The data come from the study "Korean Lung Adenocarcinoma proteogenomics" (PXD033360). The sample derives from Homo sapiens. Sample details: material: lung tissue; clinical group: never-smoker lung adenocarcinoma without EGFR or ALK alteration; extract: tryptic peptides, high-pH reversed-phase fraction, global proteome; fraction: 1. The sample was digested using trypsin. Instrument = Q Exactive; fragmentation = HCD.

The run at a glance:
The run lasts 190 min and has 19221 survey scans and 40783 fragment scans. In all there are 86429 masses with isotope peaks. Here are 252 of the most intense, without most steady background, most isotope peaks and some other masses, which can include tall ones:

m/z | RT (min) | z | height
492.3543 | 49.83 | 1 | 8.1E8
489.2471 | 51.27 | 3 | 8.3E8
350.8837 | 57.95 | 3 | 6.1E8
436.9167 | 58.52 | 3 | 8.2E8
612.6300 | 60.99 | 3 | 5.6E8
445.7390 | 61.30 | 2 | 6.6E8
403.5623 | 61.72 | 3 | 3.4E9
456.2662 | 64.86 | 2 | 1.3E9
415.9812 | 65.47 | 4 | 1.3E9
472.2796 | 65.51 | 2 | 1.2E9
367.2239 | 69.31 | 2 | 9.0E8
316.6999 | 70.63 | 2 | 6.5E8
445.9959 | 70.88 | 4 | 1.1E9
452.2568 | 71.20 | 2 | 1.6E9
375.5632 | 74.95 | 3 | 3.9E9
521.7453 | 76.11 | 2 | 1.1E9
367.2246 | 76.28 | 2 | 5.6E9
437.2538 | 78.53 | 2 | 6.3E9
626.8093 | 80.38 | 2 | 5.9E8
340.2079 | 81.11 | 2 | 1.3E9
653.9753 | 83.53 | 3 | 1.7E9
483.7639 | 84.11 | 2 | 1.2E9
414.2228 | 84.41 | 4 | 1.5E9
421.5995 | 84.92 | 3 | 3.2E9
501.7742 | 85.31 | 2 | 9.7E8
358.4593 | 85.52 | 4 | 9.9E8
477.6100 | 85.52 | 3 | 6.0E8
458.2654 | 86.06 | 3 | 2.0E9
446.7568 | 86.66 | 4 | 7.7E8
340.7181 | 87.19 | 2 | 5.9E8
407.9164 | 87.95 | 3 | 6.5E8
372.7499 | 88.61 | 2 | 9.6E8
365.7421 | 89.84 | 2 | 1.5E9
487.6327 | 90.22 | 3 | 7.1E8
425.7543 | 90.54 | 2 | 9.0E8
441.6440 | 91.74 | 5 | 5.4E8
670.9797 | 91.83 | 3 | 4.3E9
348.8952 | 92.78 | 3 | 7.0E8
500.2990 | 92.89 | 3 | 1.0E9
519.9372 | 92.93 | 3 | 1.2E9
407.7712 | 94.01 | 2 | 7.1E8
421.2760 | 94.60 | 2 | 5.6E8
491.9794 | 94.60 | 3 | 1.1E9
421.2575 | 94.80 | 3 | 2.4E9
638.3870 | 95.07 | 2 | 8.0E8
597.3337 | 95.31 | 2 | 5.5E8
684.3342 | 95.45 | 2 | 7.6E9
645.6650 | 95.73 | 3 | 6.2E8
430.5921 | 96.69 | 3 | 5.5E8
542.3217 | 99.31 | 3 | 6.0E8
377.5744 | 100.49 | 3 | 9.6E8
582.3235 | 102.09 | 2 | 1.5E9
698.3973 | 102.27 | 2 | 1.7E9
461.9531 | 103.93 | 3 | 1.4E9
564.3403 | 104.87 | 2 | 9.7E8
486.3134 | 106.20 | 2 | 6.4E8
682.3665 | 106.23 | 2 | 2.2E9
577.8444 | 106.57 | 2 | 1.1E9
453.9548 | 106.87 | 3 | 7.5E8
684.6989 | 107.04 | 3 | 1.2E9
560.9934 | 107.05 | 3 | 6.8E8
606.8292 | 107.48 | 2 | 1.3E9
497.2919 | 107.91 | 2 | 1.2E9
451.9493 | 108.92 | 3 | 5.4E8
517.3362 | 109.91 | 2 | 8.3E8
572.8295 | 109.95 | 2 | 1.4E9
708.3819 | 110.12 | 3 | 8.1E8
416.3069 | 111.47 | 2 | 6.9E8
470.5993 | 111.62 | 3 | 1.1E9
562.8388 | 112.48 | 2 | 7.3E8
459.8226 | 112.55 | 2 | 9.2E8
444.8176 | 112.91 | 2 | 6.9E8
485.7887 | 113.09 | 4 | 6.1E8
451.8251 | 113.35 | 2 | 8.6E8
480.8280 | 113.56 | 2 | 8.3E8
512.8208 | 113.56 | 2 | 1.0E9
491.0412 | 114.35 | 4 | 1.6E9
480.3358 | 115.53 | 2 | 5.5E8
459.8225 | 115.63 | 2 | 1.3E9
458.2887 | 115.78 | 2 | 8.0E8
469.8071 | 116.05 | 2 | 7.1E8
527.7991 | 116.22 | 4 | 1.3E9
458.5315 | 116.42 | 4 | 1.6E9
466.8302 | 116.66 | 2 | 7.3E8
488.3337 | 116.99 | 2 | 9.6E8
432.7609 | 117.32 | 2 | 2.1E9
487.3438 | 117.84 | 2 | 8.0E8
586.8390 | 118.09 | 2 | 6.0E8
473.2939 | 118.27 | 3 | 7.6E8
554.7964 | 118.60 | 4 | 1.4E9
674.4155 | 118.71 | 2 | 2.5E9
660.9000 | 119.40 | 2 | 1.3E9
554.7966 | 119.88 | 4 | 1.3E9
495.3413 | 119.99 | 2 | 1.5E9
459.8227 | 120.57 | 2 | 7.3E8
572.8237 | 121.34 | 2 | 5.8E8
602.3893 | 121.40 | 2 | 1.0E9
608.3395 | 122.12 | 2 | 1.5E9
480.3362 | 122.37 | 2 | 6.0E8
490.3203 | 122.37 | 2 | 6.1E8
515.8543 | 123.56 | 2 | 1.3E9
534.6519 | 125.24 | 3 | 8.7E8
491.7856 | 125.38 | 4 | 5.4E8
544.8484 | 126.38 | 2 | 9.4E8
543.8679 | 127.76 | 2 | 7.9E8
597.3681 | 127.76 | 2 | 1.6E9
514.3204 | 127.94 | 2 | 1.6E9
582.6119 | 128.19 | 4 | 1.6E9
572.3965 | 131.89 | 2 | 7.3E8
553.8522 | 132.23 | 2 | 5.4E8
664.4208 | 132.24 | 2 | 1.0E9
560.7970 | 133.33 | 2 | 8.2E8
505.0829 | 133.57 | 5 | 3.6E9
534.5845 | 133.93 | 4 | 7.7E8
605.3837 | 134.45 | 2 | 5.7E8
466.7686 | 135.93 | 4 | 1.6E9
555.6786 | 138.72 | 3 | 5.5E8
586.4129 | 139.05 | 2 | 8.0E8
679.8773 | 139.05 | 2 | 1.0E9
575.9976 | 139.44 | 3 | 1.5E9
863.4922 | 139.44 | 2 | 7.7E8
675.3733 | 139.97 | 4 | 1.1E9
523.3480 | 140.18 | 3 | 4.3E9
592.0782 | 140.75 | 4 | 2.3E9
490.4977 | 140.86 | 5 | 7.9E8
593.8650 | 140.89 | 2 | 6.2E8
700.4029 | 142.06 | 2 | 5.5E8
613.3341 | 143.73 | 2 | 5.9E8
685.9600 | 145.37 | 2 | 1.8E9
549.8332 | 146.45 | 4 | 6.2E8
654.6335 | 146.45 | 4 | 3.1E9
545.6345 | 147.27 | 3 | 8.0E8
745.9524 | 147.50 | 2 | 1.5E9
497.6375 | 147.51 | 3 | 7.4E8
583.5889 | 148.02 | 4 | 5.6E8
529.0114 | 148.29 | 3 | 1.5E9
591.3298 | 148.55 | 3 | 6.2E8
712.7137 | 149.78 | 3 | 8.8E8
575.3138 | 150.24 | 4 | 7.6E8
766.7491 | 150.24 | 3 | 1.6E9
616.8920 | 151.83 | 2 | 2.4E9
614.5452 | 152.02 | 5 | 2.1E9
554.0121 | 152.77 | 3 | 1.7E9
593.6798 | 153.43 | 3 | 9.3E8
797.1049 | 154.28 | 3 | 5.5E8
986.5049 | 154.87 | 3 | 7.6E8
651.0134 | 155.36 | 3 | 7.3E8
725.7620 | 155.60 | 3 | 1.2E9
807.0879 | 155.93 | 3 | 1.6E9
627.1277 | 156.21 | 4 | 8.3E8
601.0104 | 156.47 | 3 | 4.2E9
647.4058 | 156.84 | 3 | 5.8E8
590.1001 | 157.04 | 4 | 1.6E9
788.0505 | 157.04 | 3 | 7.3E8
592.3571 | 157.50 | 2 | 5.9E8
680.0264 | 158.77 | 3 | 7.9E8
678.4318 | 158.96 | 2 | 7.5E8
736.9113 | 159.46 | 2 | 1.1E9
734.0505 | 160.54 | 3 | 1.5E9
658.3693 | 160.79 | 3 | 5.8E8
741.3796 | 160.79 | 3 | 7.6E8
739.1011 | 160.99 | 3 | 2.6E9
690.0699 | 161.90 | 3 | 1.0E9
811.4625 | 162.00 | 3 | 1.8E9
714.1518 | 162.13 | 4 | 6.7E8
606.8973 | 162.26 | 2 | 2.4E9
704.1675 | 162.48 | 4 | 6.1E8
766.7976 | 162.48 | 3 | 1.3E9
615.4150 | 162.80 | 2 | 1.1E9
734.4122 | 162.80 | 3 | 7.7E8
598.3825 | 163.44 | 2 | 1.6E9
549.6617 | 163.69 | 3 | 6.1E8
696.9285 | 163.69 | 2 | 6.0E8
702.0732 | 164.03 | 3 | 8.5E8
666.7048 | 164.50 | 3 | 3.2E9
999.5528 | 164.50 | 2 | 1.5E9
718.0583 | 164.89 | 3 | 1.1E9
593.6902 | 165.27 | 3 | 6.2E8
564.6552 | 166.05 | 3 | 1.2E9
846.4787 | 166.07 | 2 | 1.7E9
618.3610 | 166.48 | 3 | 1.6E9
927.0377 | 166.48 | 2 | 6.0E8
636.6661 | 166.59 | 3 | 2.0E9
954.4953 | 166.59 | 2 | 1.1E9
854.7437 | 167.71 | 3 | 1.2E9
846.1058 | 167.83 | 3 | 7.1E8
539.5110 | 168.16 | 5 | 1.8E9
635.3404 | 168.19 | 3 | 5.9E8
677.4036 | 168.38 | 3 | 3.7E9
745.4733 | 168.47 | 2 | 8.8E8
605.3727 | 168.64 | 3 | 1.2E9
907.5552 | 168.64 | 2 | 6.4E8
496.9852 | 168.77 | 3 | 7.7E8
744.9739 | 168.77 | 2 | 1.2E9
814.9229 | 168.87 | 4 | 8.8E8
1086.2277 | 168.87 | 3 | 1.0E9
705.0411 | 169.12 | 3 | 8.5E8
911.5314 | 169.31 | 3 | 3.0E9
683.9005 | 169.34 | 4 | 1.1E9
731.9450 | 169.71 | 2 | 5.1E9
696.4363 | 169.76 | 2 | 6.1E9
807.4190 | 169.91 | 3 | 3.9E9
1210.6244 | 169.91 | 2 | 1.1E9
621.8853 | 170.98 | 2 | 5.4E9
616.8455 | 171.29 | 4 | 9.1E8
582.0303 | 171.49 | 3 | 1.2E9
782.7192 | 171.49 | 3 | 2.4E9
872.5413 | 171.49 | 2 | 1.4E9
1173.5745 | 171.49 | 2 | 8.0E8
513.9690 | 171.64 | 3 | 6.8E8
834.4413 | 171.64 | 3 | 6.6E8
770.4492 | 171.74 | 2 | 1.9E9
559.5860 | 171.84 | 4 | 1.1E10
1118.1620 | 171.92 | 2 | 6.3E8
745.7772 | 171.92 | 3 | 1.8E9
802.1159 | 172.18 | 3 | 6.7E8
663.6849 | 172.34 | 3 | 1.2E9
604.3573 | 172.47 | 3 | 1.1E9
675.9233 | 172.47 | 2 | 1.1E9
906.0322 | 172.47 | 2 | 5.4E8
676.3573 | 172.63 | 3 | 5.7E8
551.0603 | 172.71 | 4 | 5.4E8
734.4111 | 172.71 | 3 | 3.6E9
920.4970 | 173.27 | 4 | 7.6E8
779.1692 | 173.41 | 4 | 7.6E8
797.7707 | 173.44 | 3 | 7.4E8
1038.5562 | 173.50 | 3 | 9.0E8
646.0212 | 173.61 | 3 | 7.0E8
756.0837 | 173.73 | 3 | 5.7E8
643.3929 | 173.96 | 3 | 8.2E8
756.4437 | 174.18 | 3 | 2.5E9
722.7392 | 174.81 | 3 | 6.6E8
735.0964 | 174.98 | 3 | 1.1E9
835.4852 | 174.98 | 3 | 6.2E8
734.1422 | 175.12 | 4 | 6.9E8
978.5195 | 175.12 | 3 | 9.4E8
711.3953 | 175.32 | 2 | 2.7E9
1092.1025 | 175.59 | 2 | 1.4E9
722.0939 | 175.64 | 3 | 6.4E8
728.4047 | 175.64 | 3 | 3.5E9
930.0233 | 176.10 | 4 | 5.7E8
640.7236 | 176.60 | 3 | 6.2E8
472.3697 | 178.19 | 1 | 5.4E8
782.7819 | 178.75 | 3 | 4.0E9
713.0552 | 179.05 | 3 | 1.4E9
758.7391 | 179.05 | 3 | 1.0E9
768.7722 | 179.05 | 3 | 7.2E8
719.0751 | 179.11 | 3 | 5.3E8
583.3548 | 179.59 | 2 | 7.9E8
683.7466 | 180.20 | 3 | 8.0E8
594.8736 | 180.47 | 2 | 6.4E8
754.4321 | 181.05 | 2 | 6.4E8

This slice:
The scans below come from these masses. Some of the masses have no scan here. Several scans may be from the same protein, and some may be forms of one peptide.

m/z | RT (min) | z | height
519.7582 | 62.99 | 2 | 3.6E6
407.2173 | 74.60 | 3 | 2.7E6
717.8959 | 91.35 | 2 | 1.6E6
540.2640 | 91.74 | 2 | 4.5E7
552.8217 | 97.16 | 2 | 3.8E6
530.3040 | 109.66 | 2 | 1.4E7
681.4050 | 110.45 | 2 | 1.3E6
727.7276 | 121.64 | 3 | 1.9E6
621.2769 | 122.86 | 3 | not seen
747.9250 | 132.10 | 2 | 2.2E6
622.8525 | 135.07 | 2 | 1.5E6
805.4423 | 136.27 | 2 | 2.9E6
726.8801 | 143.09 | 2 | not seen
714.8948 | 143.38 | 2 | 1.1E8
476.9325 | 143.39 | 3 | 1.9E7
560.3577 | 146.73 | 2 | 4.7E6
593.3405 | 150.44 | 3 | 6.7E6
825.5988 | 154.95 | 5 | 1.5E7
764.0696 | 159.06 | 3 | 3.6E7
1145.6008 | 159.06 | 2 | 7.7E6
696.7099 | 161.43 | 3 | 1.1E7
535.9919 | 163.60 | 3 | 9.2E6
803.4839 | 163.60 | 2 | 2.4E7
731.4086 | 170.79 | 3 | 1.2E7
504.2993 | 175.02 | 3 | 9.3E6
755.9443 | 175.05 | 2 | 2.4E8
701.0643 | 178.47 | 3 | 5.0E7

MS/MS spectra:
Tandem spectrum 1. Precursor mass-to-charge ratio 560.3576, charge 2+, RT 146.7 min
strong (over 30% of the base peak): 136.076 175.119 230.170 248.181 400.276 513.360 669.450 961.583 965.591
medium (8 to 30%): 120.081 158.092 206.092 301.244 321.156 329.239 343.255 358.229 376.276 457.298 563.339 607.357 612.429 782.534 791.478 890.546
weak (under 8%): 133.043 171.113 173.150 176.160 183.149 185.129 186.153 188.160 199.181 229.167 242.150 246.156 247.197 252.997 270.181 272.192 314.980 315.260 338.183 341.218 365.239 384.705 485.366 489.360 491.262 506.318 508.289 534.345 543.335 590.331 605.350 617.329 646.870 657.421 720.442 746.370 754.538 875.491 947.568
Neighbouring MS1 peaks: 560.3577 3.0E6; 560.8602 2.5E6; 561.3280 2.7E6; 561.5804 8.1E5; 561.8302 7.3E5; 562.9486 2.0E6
Peak labels: no assignments
Call: not identified

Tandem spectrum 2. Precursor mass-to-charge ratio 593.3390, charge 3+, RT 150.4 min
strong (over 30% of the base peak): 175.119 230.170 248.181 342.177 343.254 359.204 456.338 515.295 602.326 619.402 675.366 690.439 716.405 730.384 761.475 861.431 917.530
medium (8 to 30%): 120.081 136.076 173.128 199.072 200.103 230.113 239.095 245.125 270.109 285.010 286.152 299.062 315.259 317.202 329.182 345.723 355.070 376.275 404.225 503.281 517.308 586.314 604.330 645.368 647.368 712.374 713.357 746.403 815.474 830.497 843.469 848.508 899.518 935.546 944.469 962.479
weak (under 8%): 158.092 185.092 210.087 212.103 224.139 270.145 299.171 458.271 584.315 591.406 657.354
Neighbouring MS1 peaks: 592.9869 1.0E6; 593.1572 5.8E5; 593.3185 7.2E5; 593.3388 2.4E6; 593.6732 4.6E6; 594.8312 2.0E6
Peak labels:
175.119  y1 +R
359.204  y3 +PS
458.271  y4 +V
515.295  y5 +G
602.326  y6 +S
730.384  y7 +Q
843.469  y8 +L
343.254  b1 +[TMT6plex]-L
456.338  b2 +I
619.402  b3 +Y
690.439  b4 +A
761.475  b5 +A
848.508  b6 +S
935.546  b7 +S
158.092  y1-NH3
245.125  y2-NH3
342.177  y3-NH3
584.315  y6-H2O
712.374  y7-H2O
713.357  y7-NH3
830.497  b6-H2O
917.530  b7-H2O
315.259  a1
591.406  a3
185.092  int(PS)
212.103  int(AAS-H2O)
230.113  int(AAS)
329.182  int(SLQ)
136.076  imm Y
230.170  cleaved tag
Call: [TMT6plex]-LIYAASSLQSGVPSR
Match probability: 99%
Alternatives: none

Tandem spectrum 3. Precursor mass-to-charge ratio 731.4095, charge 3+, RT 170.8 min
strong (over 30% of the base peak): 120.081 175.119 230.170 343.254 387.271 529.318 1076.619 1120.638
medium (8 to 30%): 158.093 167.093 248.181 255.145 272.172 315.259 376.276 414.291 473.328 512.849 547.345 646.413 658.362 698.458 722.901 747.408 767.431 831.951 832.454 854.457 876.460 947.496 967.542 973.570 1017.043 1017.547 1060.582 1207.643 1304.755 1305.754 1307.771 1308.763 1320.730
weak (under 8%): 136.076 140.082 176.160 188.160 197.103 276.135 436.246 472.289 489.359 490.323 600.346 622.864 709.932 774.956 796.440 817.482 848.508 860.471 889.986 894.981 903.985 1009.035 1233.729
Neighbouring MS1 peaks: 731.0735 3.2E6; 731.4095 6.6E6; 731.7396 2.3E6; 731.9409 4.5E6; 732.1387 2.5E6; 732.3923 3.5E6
Peak labels:
175.119  y1 +R
272.172  y2 +P
472.289  y4 +SI
600.346  y5 +Q
747.408  y6 +F
876.460  y7 +E
947.496  y8 +A
1060.582  y9 +L
1207.643  y10 +F
1320.730  y11 +L
767.431  y13²⁺ +GR
831.951  y14²⁺ +E
343.254  b1 +[TMT6plex]-I
414.291  b2 +A
529.318  b3 +D
658.362  b4 +E
436.246  b6²⁺ +GR
622.864  b9²⁺ +LFL
722.901  b11²⁺ +AE
796.440  b12²⁺ +F
860.471  b13²⁺ +Q
903.985  b14²⁺ +S
158.093  y1-NH3
255.145  y2-NH3
854.457  b6-NH3
967.542  b7-NH3
894.981  b14-H2O²⁺
315.259  a1
276.135  int(FQ)
120.081  imm F
230.170  cleaved tag
832.454  y14²⁺ isotope
Call: [TMT6plex]-IADEGRLFLAEFQSIPR with an M+1 precursor
Match probability: 99%
Alternatives: none

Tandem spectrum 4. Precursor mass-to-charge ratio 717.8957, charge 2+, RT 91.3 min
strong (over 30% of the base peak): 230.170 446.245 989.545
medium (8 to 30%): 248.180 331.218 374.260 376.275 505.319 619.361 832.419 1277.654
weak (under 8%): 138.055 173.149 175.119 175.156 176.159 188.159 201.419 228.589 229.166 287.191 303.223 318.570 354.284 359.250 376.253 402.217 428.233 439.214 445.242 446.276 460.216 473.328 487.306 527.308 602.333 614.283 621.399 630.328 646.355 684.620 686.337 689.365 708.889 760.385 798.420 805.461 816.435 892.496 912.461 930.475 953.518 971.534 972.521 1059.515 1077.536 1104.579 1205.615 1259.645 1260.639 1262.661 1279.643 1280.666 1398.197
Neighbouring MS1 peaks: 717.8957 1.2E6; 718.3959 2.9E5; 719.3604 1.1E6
Peak labels:
376.275  y1 +K[TMT6plex]
505.319  y2 +E
619.361  y3 +N
805.461  y5 +SV
892.496  y6 +S
989.545  y7 +P
1104.579  y8 +D
331.218  b1 +[TMT6plex]-T
446.245  b2 +D
630.328  b4 +PS
816.435  b6 +SV
930.475  b7 +N
1059.515  b8 +E
359.250  y1-NH3
487.306  y2-H2O
602.333  y3-NH3
971.534  y7-H2O
972.521  y7-NH3
428.233  b2-H2O
798.420  b6-H2O
912.461  b7-H2O
303.223  a1
708.889  precursor-H2O²⁺
230.170  cleaved tag
Call: [TMT6plex]-TDPSSVNEK[TMT6plex]
Match probability: 99%
Alternatives: none

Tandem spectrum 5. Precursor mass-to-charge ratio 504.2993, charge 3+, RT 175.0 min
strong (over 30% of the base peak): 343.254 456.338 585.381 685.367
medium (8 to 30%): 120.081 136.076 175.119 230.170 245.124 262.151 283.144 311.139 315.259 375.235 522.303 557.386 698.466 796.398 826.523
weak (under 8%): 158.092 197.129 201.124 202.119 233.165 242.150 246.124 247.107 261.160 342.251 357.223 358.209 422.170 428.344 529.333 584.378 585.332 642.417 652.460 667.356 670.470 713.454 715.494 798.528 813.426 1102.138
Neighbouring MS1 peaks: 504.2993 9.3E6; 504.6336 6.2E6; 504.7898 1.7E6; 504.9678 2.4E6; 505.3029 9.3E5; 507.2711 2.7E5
Peak labels:
175.119  y1 +R
262.151  y2 +S
375.235  y3 +I
522.303  y4 +F
685.367  y5 +Y
813.426  y6 +Q
343.254  b1 +[TMT6plex]-L
456.338  b2 +L
585.381  b3 +E
698.466  b4 +L
826.523  b5 +Q
158.092  y1-NH3
245.124  y2-NH3
357.223  y3-H2O
358.209  y3-NH3
667.356  y5-H2O
796.398  y6-NH3
315.259  a1
428.344  a2
557.386  a3
670.470  a4
798.528  a5
201.124  int(IS)
233.165  int(FI-CO)
242.150  int(LQ)
261.160  int(FI)
283.144  int(YF-CO)
311.139  int(YF)
120.081  imm F
136.076  imm Y
230.170  cleaved tag
Call: [TMT6plex]-LLELQYFISR
Match probability: 99%
Alternatives: none

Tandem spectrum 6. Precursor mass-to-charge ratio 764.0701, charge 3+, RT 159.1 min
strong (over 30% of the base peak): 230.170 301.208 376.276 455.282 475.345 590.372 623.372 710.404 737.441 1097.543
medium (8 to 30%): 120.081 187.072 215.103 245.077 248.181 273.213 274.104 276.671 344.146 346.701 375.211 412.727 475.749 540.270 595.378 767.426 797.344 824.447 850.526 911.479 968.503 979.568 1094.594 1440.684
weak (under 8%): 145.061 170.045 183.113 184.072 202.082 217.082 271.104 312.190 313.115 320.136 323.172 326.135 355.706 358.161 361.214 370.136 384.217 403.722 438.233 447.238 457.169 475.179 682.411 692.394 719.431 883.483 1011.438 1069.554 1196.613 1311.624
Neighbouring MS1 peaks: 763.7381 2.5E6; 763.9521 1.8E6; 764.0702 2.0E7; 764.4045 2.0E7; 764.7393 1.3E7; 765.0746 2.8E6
Peak labels:
376.276  y1 +K[TMT6plex]
475.345  y2 +V
590.372  y3 +D
737.441  y4 +F
850.526  y5 +L
979.568  y6 +E
1094.594  y7 +D
301.208  b1 +[TMT6plex]-A
455.282  b3 +PG
623.372  b5 +PA
710.404  b6 +S
767.426  b7 +G
824.447  b8 +G
911.479  b9 +S
968.503  b10 +G
1097.543  b11 +E
1196.613  b12 +V
1440.684  b14 +DE
719.431  y4-H2O
692.394  b6-H2O
273.213  a1
595.378  a5
682.411  a6
883.483  a9
1069.554  a11
145.061  int(SG)
184.072  int(SGG-H2O)
187.072  int(GE)
202.082  int(SGG)
215.103  int(VD)
217.082  int(DE-CO)
245.077  int(DE)
274.104  int(SGE)
323.172  int(PGPA)
326.135  int(EVD-H2O)
344.146  int(EVD)
358.161  int(DEL)
120.081  imm F
230.170  cleaved tag
Call: [TMT6plex]-APGPASGGSGEVDELFDVK[TMT6plex]
Match probability: 99%
Alternatives: none

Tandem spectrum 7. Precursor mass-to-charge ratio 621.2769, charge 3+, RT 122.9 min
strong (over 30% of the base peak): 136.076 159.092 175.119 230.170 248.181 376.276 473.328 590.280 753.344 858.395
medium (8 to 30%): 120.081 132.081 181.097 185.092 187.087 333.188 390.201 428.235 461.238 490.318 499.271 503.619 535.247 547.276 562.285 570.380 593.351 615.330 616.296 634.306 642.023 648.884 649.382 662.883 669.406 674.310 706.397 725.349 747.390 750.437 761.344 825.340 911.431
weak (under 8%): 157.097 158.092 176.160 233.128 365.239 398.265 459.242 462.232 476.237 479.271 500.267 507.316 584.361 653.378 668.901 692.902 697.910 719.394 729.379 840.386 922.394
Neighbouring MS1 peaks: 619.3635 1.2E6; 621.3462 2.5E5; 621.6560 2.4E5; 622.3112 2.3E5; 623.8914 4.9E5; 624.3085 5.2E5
Peak labels:
175.119  y1 +R
333.188  y3 +GT
462.232  y4 +E
825.340  y7 +SM[Oxidation]E
922.394  y8 +P
390.201  b1 +[TMT6plex]-C[Carbamidomethyl]
461.238  b2 +A
590.280  b3 +E
753.344  b4 +Y
158.092  y1-NH3
674.310  y6-CH4SO
761.344  y7-CH4SO
858.395  y8-CH4SO
562.285  a3
725.349  a4
136.076  imm Y
159.092  imm W
230.170  cleaved tag
Call: [TMT6plex]-C[Carbamidomethyl]AEYWPSM[Oxidation]EEGTR with an M+1 precursor
Match probability: 98%
Alternatives: none

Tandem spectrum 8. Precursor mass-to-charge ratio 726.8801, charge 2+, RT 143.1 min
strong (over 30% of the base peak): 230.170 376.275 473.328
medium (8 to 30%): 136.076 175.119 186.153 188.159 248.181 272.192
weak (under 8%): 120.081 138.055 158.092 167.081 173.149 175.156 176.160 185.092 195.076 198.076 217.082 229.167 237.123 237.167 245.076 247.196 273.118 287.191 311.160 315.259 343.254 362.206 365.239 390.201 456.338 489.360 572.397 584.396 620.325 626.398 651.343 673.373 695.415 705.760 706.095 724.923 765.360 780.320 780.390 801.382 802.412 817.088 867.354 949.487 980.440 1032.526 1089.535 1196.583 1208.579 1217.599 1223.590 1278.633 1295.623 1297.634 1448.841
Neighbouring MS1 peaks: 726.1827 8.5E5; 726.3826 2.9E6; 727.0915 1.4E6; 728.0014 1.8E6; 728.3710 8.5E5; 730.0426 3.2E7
Peak labels:
175.119  y1 +R
651.343  y5
780.390  y6 +E
287.191  b1 +[TMT6plex]-G
673.373  b5
802.412  b6 +E
949.487  b7 +F
1278.633  b10 +TLN[Deamidated]
158.092  y1-NH3
273.118  y2-NH3
1032.526  b8-H2O
120.081  imm F
230.170  cleaved tag
Call: [TMT6plex]-GIGTDEFTLN[Deamidated]R
Match probability: 75%
Alternatives: another sequence or form (confidence 25%)

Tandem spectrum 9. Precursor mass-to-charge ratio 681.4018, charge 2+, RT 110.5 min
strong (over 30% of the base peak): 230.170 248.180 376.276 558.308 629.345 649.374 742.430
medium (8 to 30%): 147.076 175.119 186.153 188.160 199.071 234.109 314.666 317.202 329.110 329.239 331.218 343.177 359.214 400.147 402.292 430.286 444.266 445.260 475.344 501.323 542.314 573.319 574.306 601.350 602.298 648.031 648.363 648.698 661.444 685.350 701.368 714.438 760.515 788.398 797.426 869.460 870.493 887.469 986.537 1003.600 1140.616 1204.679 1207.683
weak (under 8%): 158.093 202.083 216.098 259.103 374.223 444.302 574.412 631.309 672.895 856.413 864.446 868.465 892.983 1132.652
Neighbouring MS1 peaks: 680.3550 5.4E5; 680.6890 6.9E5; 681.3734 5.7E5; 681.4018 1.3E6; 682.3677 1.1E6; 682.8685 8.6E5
Peak labels:
376.276  y1 +K[TMT6plex]
475.344  y2 +V
574.412  y3 +V
661.444  y4 +S
760.515  y5 +V
1003.600  y7 +NE
359.214  b1 +[TMT6plex]-E
602.298  b3 +NE
701.368  b4 +V
788.398  b5 +S
887.469  b6 +V
986.537  b7 +V
869.460  b6-H2O
331.218  a1
445.260  a2
574.306  a3
672.895  precursor-NH3²⁺
230.170  cleaved tag
Call: [TMT6plex]-ENEVSVVK[TMT6plex]
Match probability: 90%
Alternatives: none

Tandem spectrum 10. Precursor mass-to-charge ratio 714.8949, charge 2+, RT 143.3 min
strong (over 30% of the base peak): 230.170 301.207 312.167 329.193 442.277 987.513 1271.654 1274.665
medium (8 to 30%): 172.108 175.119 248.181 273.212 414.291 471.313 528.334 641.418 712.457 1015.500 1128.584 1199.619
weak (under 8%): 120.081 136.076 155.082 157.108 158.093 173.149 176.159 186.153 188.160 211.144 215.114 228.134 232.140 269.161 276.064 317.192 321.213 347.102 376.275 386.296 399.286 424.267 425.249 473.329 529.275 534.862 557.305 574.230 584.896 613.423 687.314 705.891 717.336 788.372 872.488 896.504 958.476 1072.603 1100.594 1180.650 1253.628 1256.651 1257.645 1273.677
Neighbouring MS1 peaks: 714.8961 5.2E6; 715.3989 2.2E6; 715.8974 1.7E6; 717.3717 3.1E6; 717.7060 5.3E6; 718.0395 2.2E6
Peak labels:
175.119  y1 +R
232.140  y2 +G
329.193  y3 +P
442.277  y4 +L
557.305  y5 +D
717.336  y6 +C[Carbamidomethyl]
788.372  y7 +A
958.476  y9 +GL
1015.500  y10 +G
1128.584  y11 +L
301.207  b1 +[TMT6plex]-A
414.291  b2 +L
471.313  b3 +G
528.334  b4 +G
641.418  b5 +L
712.457  b6 +A
872.488  b7 +C[Carbamidomethyl]
987.513  b8 +D
1100.594  b9 +L
157.108  y1-H2O
158.093  y1-NH3
215.114  y2-NH3
312.167  y3-NH3
424.267  y4-H2O
425.249  y4-NH3
273.212  a1
386.296  a2
613.423  a5
1072.603  a9
705.891  precursor-H2O²⁺
155.082  int(PG)
211.144  int(LP)
228.134  int(LGG)
276.064  int(C[Carbamidomethyl]D)
347.102  int(AC[Carbamidomethyl]D)
230.170  cleaved tag
Call: [TMT6plex]-ALGGLAC[Carbamidomethyl]DLPGR
Match probability: 99%
Alternatives: none

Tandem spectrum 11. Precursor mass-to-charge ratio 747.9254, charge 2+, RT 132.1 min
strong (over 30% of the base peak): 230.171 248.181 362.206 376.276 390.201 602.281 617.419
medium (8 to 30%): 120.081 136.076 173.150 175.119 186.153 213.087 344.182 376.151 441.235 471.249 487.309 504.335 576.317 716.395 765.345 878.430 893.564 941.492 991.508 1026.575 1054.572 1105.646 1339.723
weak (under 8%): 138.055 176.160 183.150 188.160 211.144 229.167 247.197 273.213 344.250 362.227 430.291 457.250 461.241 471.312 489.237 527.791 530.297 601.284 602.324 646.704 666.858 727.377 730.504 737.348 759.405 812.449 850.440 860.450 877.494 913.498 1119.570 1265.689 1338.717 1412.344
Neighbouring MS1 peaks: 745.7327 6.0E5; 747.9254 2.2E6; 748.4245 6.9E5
Peak labels:
376.276  y1 +K[TMT6plex]
504.335  y2 +Q
617.419  y3 +I
730.504  y4 +I
893.564  y5 +Y
1105.646  y7 +PD
390.201  b1 +[TMT6plex]-C[Carbamidomethyl]
602.281  b3 +PD
765.345  b4 +Y
878.430  b5 +I
991.508  b6 +I
1119.570  b7 +Q
487.309  y2-NH3
362.206  a1
737.348  a4
213.087  int(PD)
376.151  int(PDY)
489.237  int(PDYI)
136.076  imm Y
230.171  cleaved tag
Call: [TMT6plex]-C[Carbamidomethyl]PDYIIQK[TMT6plex]
Match probability: 99%
Alternatives: none

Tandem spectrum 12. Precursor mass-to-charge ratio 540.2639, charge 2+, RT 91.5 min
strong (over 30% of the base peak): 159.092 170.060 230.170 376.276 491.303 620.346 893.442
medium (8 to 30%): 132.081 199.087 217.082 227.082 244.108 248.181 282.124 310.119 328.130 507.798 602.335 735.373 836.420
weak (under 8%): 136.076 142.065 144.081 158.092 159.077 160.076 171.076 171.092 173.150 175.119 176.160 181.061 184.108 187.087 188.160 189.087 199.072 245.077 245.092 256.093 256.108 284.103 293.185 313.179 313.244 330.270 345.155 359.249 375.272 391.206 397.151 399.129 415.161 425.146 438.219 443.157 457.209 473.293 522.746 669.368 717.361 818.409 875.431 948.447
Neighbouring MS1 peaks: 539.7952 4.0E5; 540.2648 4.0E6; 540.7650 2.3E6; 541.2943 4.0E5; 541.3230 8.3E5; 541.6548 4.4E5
Peak labels:
376.276  y1 +K[TMT6plex]
491.303  y2 +D
620.346  y3 +E
735.373  y4 +D
836.420  y5 +T
893.442  y6 +G
244.108  b2 +WG
345.155  b3 +T
359.249  y1-NH3
473.293  y2-H2O
602.335  y3-H2O
717.361  y4-H2O
818.409  y5-H2O
875.431  y6-H2O
438.219  y6-H2O²⁺
159.077  int(GT)
189.087  int(TD-CO)
199.072  int(TD-H2O)
217.082  int(TD)
245.077  int(DE)
159.092  imm W
230.170  cleaved tag
Call: WGTDEDK[TMT6plex]
Match probability: 99%
Alternatives: none

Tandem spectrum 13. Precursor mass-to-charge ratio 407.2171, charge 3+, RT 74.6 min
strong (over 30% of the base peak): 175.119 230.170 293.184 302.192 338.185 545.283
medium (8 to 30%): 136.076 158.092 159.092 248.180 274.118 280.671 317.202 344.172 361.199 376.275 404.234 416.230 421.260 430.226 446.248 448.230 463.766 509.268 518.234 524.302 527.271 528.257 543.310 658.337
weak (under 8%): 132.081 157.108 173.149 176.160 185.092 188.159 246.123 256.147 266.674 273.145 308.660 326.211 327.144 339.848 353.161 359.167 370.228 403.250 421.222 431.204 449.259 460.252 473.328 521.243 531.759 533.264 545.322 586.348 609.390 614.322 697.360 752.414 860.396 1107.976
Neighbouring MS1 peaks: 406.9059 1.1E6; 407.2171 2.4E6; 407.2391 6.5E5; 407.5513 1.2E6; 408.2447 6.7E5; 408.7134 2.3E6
Peak labels:
175.119  y1 +R
361.199  y2 +W
448.230  y3 +S
545.283  y4 +P
273.145  y4²⁺
317.202  b1 +[TMT6plex]-S
404.234  b2 +S
280.671  b3²⁺ +R
338.185  b4²⁺ +D
430.226  b6²⁺ +PS
157.108  y1-H2O
158.092  y1-NH3
344.172  y2-NH3
431.204  y3-NH3
527.271  y4-H2O
528.257  y4-NH3
543.310  b3-NH3
658.337  b4-NH3
421.222  b6-H2O²⁺
185.092  int(PS)
246.123  int(SW-CO)
274.118  int(SW)
359.167  int(SRD)
159.092  imm W
230.170  cleaved tag
Call: [TMT6plex]-SSRDPSWR
Match probability: 99%
Alternatives: none

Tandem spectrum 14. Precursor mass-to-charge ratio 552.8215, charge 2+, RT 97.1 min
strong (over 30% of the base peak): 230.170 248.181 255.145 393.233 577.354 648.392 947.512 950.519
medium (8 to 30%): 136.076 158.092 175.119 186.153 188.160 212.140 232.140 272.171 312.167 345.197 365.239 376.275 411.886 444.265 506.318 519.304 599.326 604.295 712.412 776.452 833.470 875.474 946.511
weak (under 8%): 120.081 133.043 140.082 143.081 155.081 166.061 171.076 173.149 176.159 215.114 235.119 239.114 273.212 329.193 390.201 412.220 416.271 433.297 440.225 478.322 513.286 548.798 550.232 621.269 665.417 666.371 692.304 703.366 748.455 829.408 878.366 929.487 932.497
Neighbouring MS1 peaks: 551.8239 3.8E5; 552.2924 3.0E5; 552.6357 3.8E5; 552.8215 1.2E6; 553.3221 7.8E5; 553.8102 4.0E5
Peak labels:
175.119  y1 +R
272.171  y2 +P
329.193  y3 +G
599.326  y6 +AAQ
712.412  y7 +I
393.233  b1 +[TMT6plex]-Y
506.318  b2 +I
577.354  b3 +A
648.392  b4 +A
776.452  b5 +Q
833.470  b6 +G
158.092  y1-NH3
255.145  y2-NH3
312.167  y3-NH3
440.225  y4-NH3
365.239  a1
478.322  a2
748.455  a5
136.076  imm Y
230.170  cleaved tag
Call: [TMT6plex]-YIAAQGPR
Match probability: 99%
Alternatives: none

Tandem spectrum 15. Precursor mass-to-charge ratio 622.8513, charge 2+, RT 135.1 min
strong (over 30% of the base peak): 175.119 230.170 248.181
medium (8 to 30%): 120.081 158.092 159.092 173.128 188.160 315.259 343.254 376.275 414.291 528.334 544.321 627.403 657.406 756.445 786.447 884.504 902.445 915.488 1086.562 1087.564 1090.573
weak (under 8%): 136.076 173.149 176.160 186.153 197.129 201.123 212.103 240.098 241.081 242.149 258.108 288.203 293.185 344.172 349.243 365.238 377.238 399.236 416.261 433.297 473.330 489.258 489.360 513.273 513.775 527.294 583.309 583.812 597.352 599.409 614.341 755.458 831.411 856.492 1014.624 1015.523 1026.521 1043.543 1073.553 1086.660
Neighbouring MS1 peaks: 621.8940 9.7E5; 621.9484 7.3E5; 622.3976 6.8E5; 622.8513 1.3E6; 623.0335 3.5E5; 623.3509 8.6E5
Peak labels:
175.119  y1 +R
489.258  y3 +QW
831.411  y6 +NVE
902.445  y7 +A
343.254  b1 +[TMT6plex]-L
414.291  b2 +A
528.334  b3 +N
627.403  b4 +V
756.445  b5 +E
884.504  b6 +Q
158.092  y1-NH3
344.172  y2-NH3
315.259  a1
599.409  a4
614.341  precursor-NH3²⁺
159.092  imm W
230.170  cleaved tag
Call: [TMT6plex]-LANVEQWR
Match probability: 99%
Alternatives: none

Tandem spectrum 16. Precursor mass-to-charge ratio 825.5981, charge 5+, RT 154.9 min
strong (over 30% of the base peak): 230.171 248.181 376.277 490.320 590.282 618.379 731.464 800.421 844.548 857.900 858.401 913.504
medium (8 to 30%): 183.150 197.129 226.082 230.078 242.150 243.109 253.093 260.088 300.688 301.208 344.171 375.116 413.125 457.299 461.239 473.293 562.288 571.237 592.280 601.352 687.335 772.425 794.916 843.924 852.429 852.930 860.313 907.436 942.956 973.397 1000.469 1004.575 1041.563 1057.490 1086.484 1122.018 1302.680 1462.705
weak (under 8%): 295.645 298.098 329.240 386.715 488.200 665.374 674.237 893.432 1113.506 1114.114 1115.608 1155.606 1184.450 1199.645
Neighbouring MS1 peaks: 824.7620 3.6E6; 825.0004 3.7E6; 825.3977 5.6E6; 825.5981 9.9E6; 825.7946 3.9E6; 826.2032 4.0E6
Peak labels:
376.277  y1 +K[TMT6plex]
490.320  y2 +N
618.379  y3 +Q
731.464  y4 +I
844.548  y5 +L
1004.575  y6 +C[Carbamidomethyl]
301.208  b1 +[TMT6plex]-A
461.239  b2 +C[Carbamidomethyl]
590.282  b3 +E
687.335  b4 +P
800.421  b5 +I
913.504  b6 +I
1041.563  b7 +Q
1155.606  b8 +N
1302.680  b9 +F
1462.705  b10 +C[Carbamidomethyl]
857.900  b12²⁺ +HD
907.436  b13²⁺ +V
942.956  b14²⁺ +A
1000.469  b15²⁺ +D
1057.490  b16²⁺ +N
473.293  y2-NH3
601.352  y3-NH3
1115.608  y7-H2O
562.288  a3
772.425  a5
230.078  int(DN)
242.150  int(IQ)
243.109  int(QN)
253.093  int(HD)
260.088  int(DSG)
298.098  int(C[Carbamidomethyl]H)
375.116  int(DSGD)
413.125  int(C[Carbamidomethyl]HD)
230.171  cleaved tag
858.401  b12²⁺ isotope
Call: [TMT6plex]-AC[Carbamidomethyl]EPIIQNFC[Carbamidomethyl]HDVADNQIDSGDLM[Oxidation]EC[Carbamidomethyl]LIQNK[TMT6plex] with an M+2 precursor
Match probability: 90%
Alternatives: none

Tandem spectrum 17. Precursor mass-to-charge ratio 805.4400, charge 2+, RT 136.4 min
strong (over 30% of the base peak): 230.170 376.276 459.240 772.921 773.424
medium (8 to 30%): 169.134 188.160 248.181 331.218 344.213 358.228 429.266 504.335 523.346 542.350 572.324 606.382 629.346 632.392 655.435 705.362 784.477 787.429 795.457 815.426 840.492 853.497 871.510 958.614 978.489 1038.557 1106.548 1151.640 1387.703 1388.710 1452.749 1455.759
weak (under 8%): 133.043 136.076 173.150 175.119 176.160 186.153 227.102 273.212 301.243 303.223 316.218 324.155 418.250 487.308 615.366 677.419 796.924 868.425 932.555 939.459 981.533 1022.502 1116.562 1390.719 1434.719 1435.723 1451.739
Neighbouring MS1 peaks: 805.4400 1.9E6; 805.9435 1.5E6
Peak labels:
376.276  y1 +K[TMT6plex]
504.335  y2 +Q
632.392  y3 +Q
795.457  y4 +Y
981.533  y5 +W
1038.557  y6 +G
1151.640  y7 +L
344.213  b1 +[TMT6plex]-N
459.240  b2 +D
572.324  b3 +L
629.346  b4 +G
815.426  b5 +W
978.489  b6 +Y
1106.548  b7 +Q
487.308  y2-NH3
615.366  y3-NH3
316.218  a1
787.429  a5
796.924  precursor-NH3²⁺
136.076  imm Y
230.170  cleaved tag
Call: [TMT6plex]-NDLGWYQQK[TMT6plex]
Match probability: 99%
Alternatives: none

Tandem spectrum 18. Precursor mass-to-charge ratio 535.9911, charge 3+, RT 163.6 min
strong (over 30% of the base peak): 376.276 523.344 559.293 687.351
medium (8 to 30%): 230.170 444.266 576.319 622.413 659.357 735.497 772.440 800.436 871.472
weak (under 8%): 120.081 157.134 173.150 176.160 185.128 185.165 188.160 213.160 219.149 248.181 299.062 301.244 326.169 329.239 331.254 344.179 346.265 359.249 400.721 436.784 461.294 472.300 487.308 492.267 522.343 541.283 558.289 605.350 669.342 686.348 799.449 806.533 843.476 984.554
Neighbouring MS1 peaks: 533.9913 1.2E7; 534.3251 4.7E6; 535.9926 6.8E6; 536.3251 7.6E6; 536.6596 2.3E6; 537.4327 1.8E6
Peak labels:
376.276  y1 +K[TMT6plex]
523.344  y2 +F
622.413  y3 +V
735.497  y4 +I
806.533  y5 +A
329.239  b1 +[TMT6plex]-V
444.266  b2 +D
559.293  b3 +D
687.351  b4 +Q
800.436  b5 +I
871.472  b6 +A
984.554  b7 +I
359.249  y1-NH3
541.283  b3-H2O
669.342  b4-H2O
301.244  a1
659.357  a4
772.440  a5
843.476  a6
157.134  int(IA-CO)
185.128  int(IA)
185.165  int(IV-CO)
213.160  int(IV)
120.081  imm F
230.170  cleaved tag
Call: [TMT6plex]-VDDQIAIVFK[TMT6plex]
Match probability: 99%
Alternatives: none

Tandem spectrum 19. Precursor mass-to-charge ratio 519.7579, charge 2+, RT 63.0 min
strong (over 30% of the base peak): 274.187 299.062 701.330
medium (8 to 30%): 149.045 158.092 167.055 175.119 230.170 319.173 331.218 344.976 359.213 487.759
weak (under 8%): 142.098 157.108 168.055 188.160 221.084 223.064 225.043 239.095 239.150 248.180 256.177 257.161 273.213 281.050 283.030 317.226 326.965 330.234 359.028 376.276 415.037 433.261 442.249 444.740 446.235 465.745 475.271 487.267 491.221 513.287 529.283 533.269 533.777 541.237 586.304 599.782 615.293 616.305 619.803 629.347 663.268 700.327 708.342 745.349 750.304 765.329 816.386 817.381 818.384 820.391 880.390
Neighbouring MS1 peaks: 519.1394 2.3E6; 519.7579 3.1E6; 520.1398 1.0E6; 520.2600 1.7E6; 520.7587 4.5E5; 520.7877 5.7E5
Peak labels:
175.119  y1 +R
274.187  y2 +V
446.235  y4 +GD
533.269  y5 +S
359.213  b1 +[TMT6plex]-E
765.329  b5
157.108  y1-H2O
158.092  y1-NH3
256.177  y2-H2O
257.161  y2-NH3
616.305  y6-CH4SO
442.249  b2-CH4SO
529.283  b3-CH4SO
586.304  b4-CH4SO
701.330  b5-CH4SO
331.218  a1
487.759  precursor-CH4SO²⁺
230.170  cleaved tag
Call: [TMT6plex]-EM[Oxidation]SGDVR
Match probability: 99%
Alternatives: none
Looks chimeric with: [TMT6plex]-EPGPAGRGDGDSGR (3+), giving y3 319.173, y5 491.221, b3 513.287, y7 663.268

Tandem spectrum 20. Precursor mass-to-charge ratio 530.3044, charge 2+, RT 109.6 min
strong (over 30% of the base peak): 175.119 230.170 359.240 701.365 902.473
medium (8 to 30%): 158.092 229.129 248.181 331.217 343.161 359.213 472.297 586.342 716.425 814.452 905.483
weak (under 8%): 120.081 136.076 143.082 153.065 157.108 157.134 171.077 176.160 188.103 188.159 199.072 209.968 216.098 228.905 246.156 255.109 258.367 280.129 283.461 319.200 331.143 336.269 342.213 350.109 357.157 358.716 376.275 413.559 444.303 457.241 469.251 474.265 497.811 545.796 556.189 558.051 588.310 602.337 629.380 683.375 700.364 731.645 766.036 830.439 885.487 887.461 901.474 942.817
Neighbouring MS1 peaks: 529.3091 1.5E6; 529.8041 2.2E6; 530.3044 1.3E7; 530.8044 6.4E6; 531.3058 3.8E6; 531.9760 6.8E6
Peak labels:
175.119  y1 +R
246.156  y2 +A
359.240  y3 +L
474.265  y4 +D
588.310  y5 +N
359.213  b1 +[TMT6plex]-E
472.297  b2 +L
586.342  b3 +N
701.365  b4 +D
814.452  b5 +L
885.487  b6 +A
157.108  y1-H2O
158.092  y1-NH3
229.129  y2-NH3
342.213  y3-NH3
457.241  y4-NH3
331.217  a1
444.303  a2
343.161  int(LND)
230.170  cleaved tag
Call: [TMT6plex]-ELNDLAR
Match probability: 99%
Alternatives: none

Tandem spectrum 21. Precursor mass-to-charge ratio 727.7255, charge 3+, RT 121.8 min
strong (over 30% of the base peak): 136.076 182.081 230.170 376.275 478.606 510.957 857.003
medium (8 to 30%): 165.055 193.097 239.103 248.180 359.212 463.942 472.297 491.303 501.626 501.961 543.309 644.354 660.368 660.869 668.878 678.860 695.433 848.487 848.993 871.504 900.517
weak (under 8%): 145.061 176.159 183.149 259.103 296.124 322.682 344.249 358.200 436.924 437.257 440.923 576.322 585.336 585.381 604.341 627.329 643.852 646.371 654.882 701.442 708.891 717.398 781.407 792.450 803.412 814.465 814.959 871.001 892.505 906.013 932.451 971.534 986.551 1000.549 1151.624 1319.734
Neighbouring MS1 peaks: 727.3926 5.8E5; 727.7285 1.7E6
Peak labels: no assignments
Call: unidentified

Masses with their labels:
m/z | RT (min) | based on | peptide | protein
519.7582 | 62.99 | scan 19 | [TMT6plex]-EM[Oxidation]SGDVR | ANXA6
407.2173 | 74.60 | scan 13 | [TMT6plex]-SSRDPSWR | MSLN
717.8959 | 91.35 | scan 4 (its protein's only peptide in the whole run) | [TMT6plex]-TDPSSVNEK[TMT6plex] | VMP1 (rests on one peptide)
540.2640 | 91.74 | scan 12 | WGTDEDK[TMT6plex] | ANXA3
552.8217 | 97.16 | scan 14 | [TMT6plex]-YIAAQGPR | PTPRC
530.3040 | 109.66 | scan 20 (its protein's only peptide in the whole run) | [TMT6plex]-ELNDLAR | UBE2D2 (rests on one peptide)
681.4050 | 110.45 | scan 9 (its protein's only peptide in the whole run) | [TMT6plex]-ENEVSVVK[TMT6plex] | SLC33A1 (rests on one peptide)
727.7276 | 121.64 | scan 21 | not assigned | -
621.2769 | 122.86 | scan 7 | [TMT6plex]-C[Carbamidomethyl]AEYWPSM[Oxidation]EEGTR with an M+1 precursor | PTPRC
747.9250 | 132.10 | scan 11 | [TMT6plex]-C[Carbamidomethyl]PDYIIQK[TMT6plex] | PTPRC
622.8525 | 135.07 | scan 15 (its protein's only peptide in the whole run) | [TMT6plex]-LANVEQWR | HIRA (rests on one peptide)
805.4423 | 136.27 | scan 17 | [TMT6plex]-NDLGWYQQK[TMT6plex] | IGKV1-17 (or a close relative)
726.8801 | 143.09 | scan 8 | [TMT6plex]-GIGTDEFTLN[Deamidated]R (uncertain) | ANXA3, if the peptide is right
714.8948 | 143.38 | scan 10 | [TMT6plex]-ALGGLAC[Carbamidomethyl]DLPGR | MSLN
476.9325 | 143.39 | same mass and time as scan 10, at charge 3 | [TMT6plex]-ALGGLAC[Carbamidomethyl]DLPGR | MSLN
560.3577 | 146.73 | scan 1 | not assigned | -
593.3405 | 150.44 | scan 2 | [TMT6plex]-LIYAASSLQSGVPSR | IGKV1-17 (or a close relative)
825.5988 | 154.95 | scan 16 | [TMT6plex]-AC[Carbamidomethyl]EPIIQNFC[Carbamidomethyl]HDVADNQIDSGDLM[Oxidation]EC[Carbamidomethyl]LIQNK[TMT6plex] with an M+2 precursor | GLG1
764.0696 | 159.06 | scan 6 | [TMT6plex]-APGPASGGSGEVDELFDVK[TMT6plex] | COPE
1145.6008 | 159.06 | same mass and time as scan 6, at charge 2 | [TMT6plex]-APGPASGGSGEVDELFDVK[TMT6plex] | COPE
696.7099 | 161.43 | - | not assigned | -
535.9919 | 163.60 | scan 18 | [TMT6plex]-VDDQIAIVFK[TMT6plex] | PTPA
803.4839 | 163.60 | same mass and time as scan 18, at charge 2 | [TMT6plex]-VDDQIAIVFK[TMT6plex] | PTPA
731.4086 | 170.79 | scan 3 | [TMT6plex]-IADEGRLFLAEFQSIPR with an M+1 precursor | PTPRC
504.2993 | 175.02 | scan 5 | [TMT6plex]-LLELQYFISR | GLG1
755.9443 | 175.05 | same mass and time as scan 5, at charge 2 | [TMT6plex]-LLELQYFISR | GLG1
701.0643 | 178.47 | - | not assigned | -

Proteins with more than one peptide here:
- Scans 2 and 17: 2 peptides of Immunoglobulin kappa variable 1-17 (IGKV1-17, P01599). These scans cover residues 53-61 and 69-83 of its 117 residues. Each could also come from a close relative.
- Scans 3, 7, 11 and 14: 4 peptides of Receptor-type tyrosine-protein phosphatase C (PTPRC, P08575). These scans cover residues 646-662, 722-729, 762-774 and 789-796 of its 1306 residues.
- Scans 5 and 16: 2 peptides of Golgi apparatus protein 1 (GLG1, Q92896). These scans cover residues 546-555 and 695-725 of its 1179 residues.
- Scans 10 and 13: 2 peptides of Mesothelin (MSLN, Q13421). These scans cover residues 184-195 and 275-282 of its 630 residues.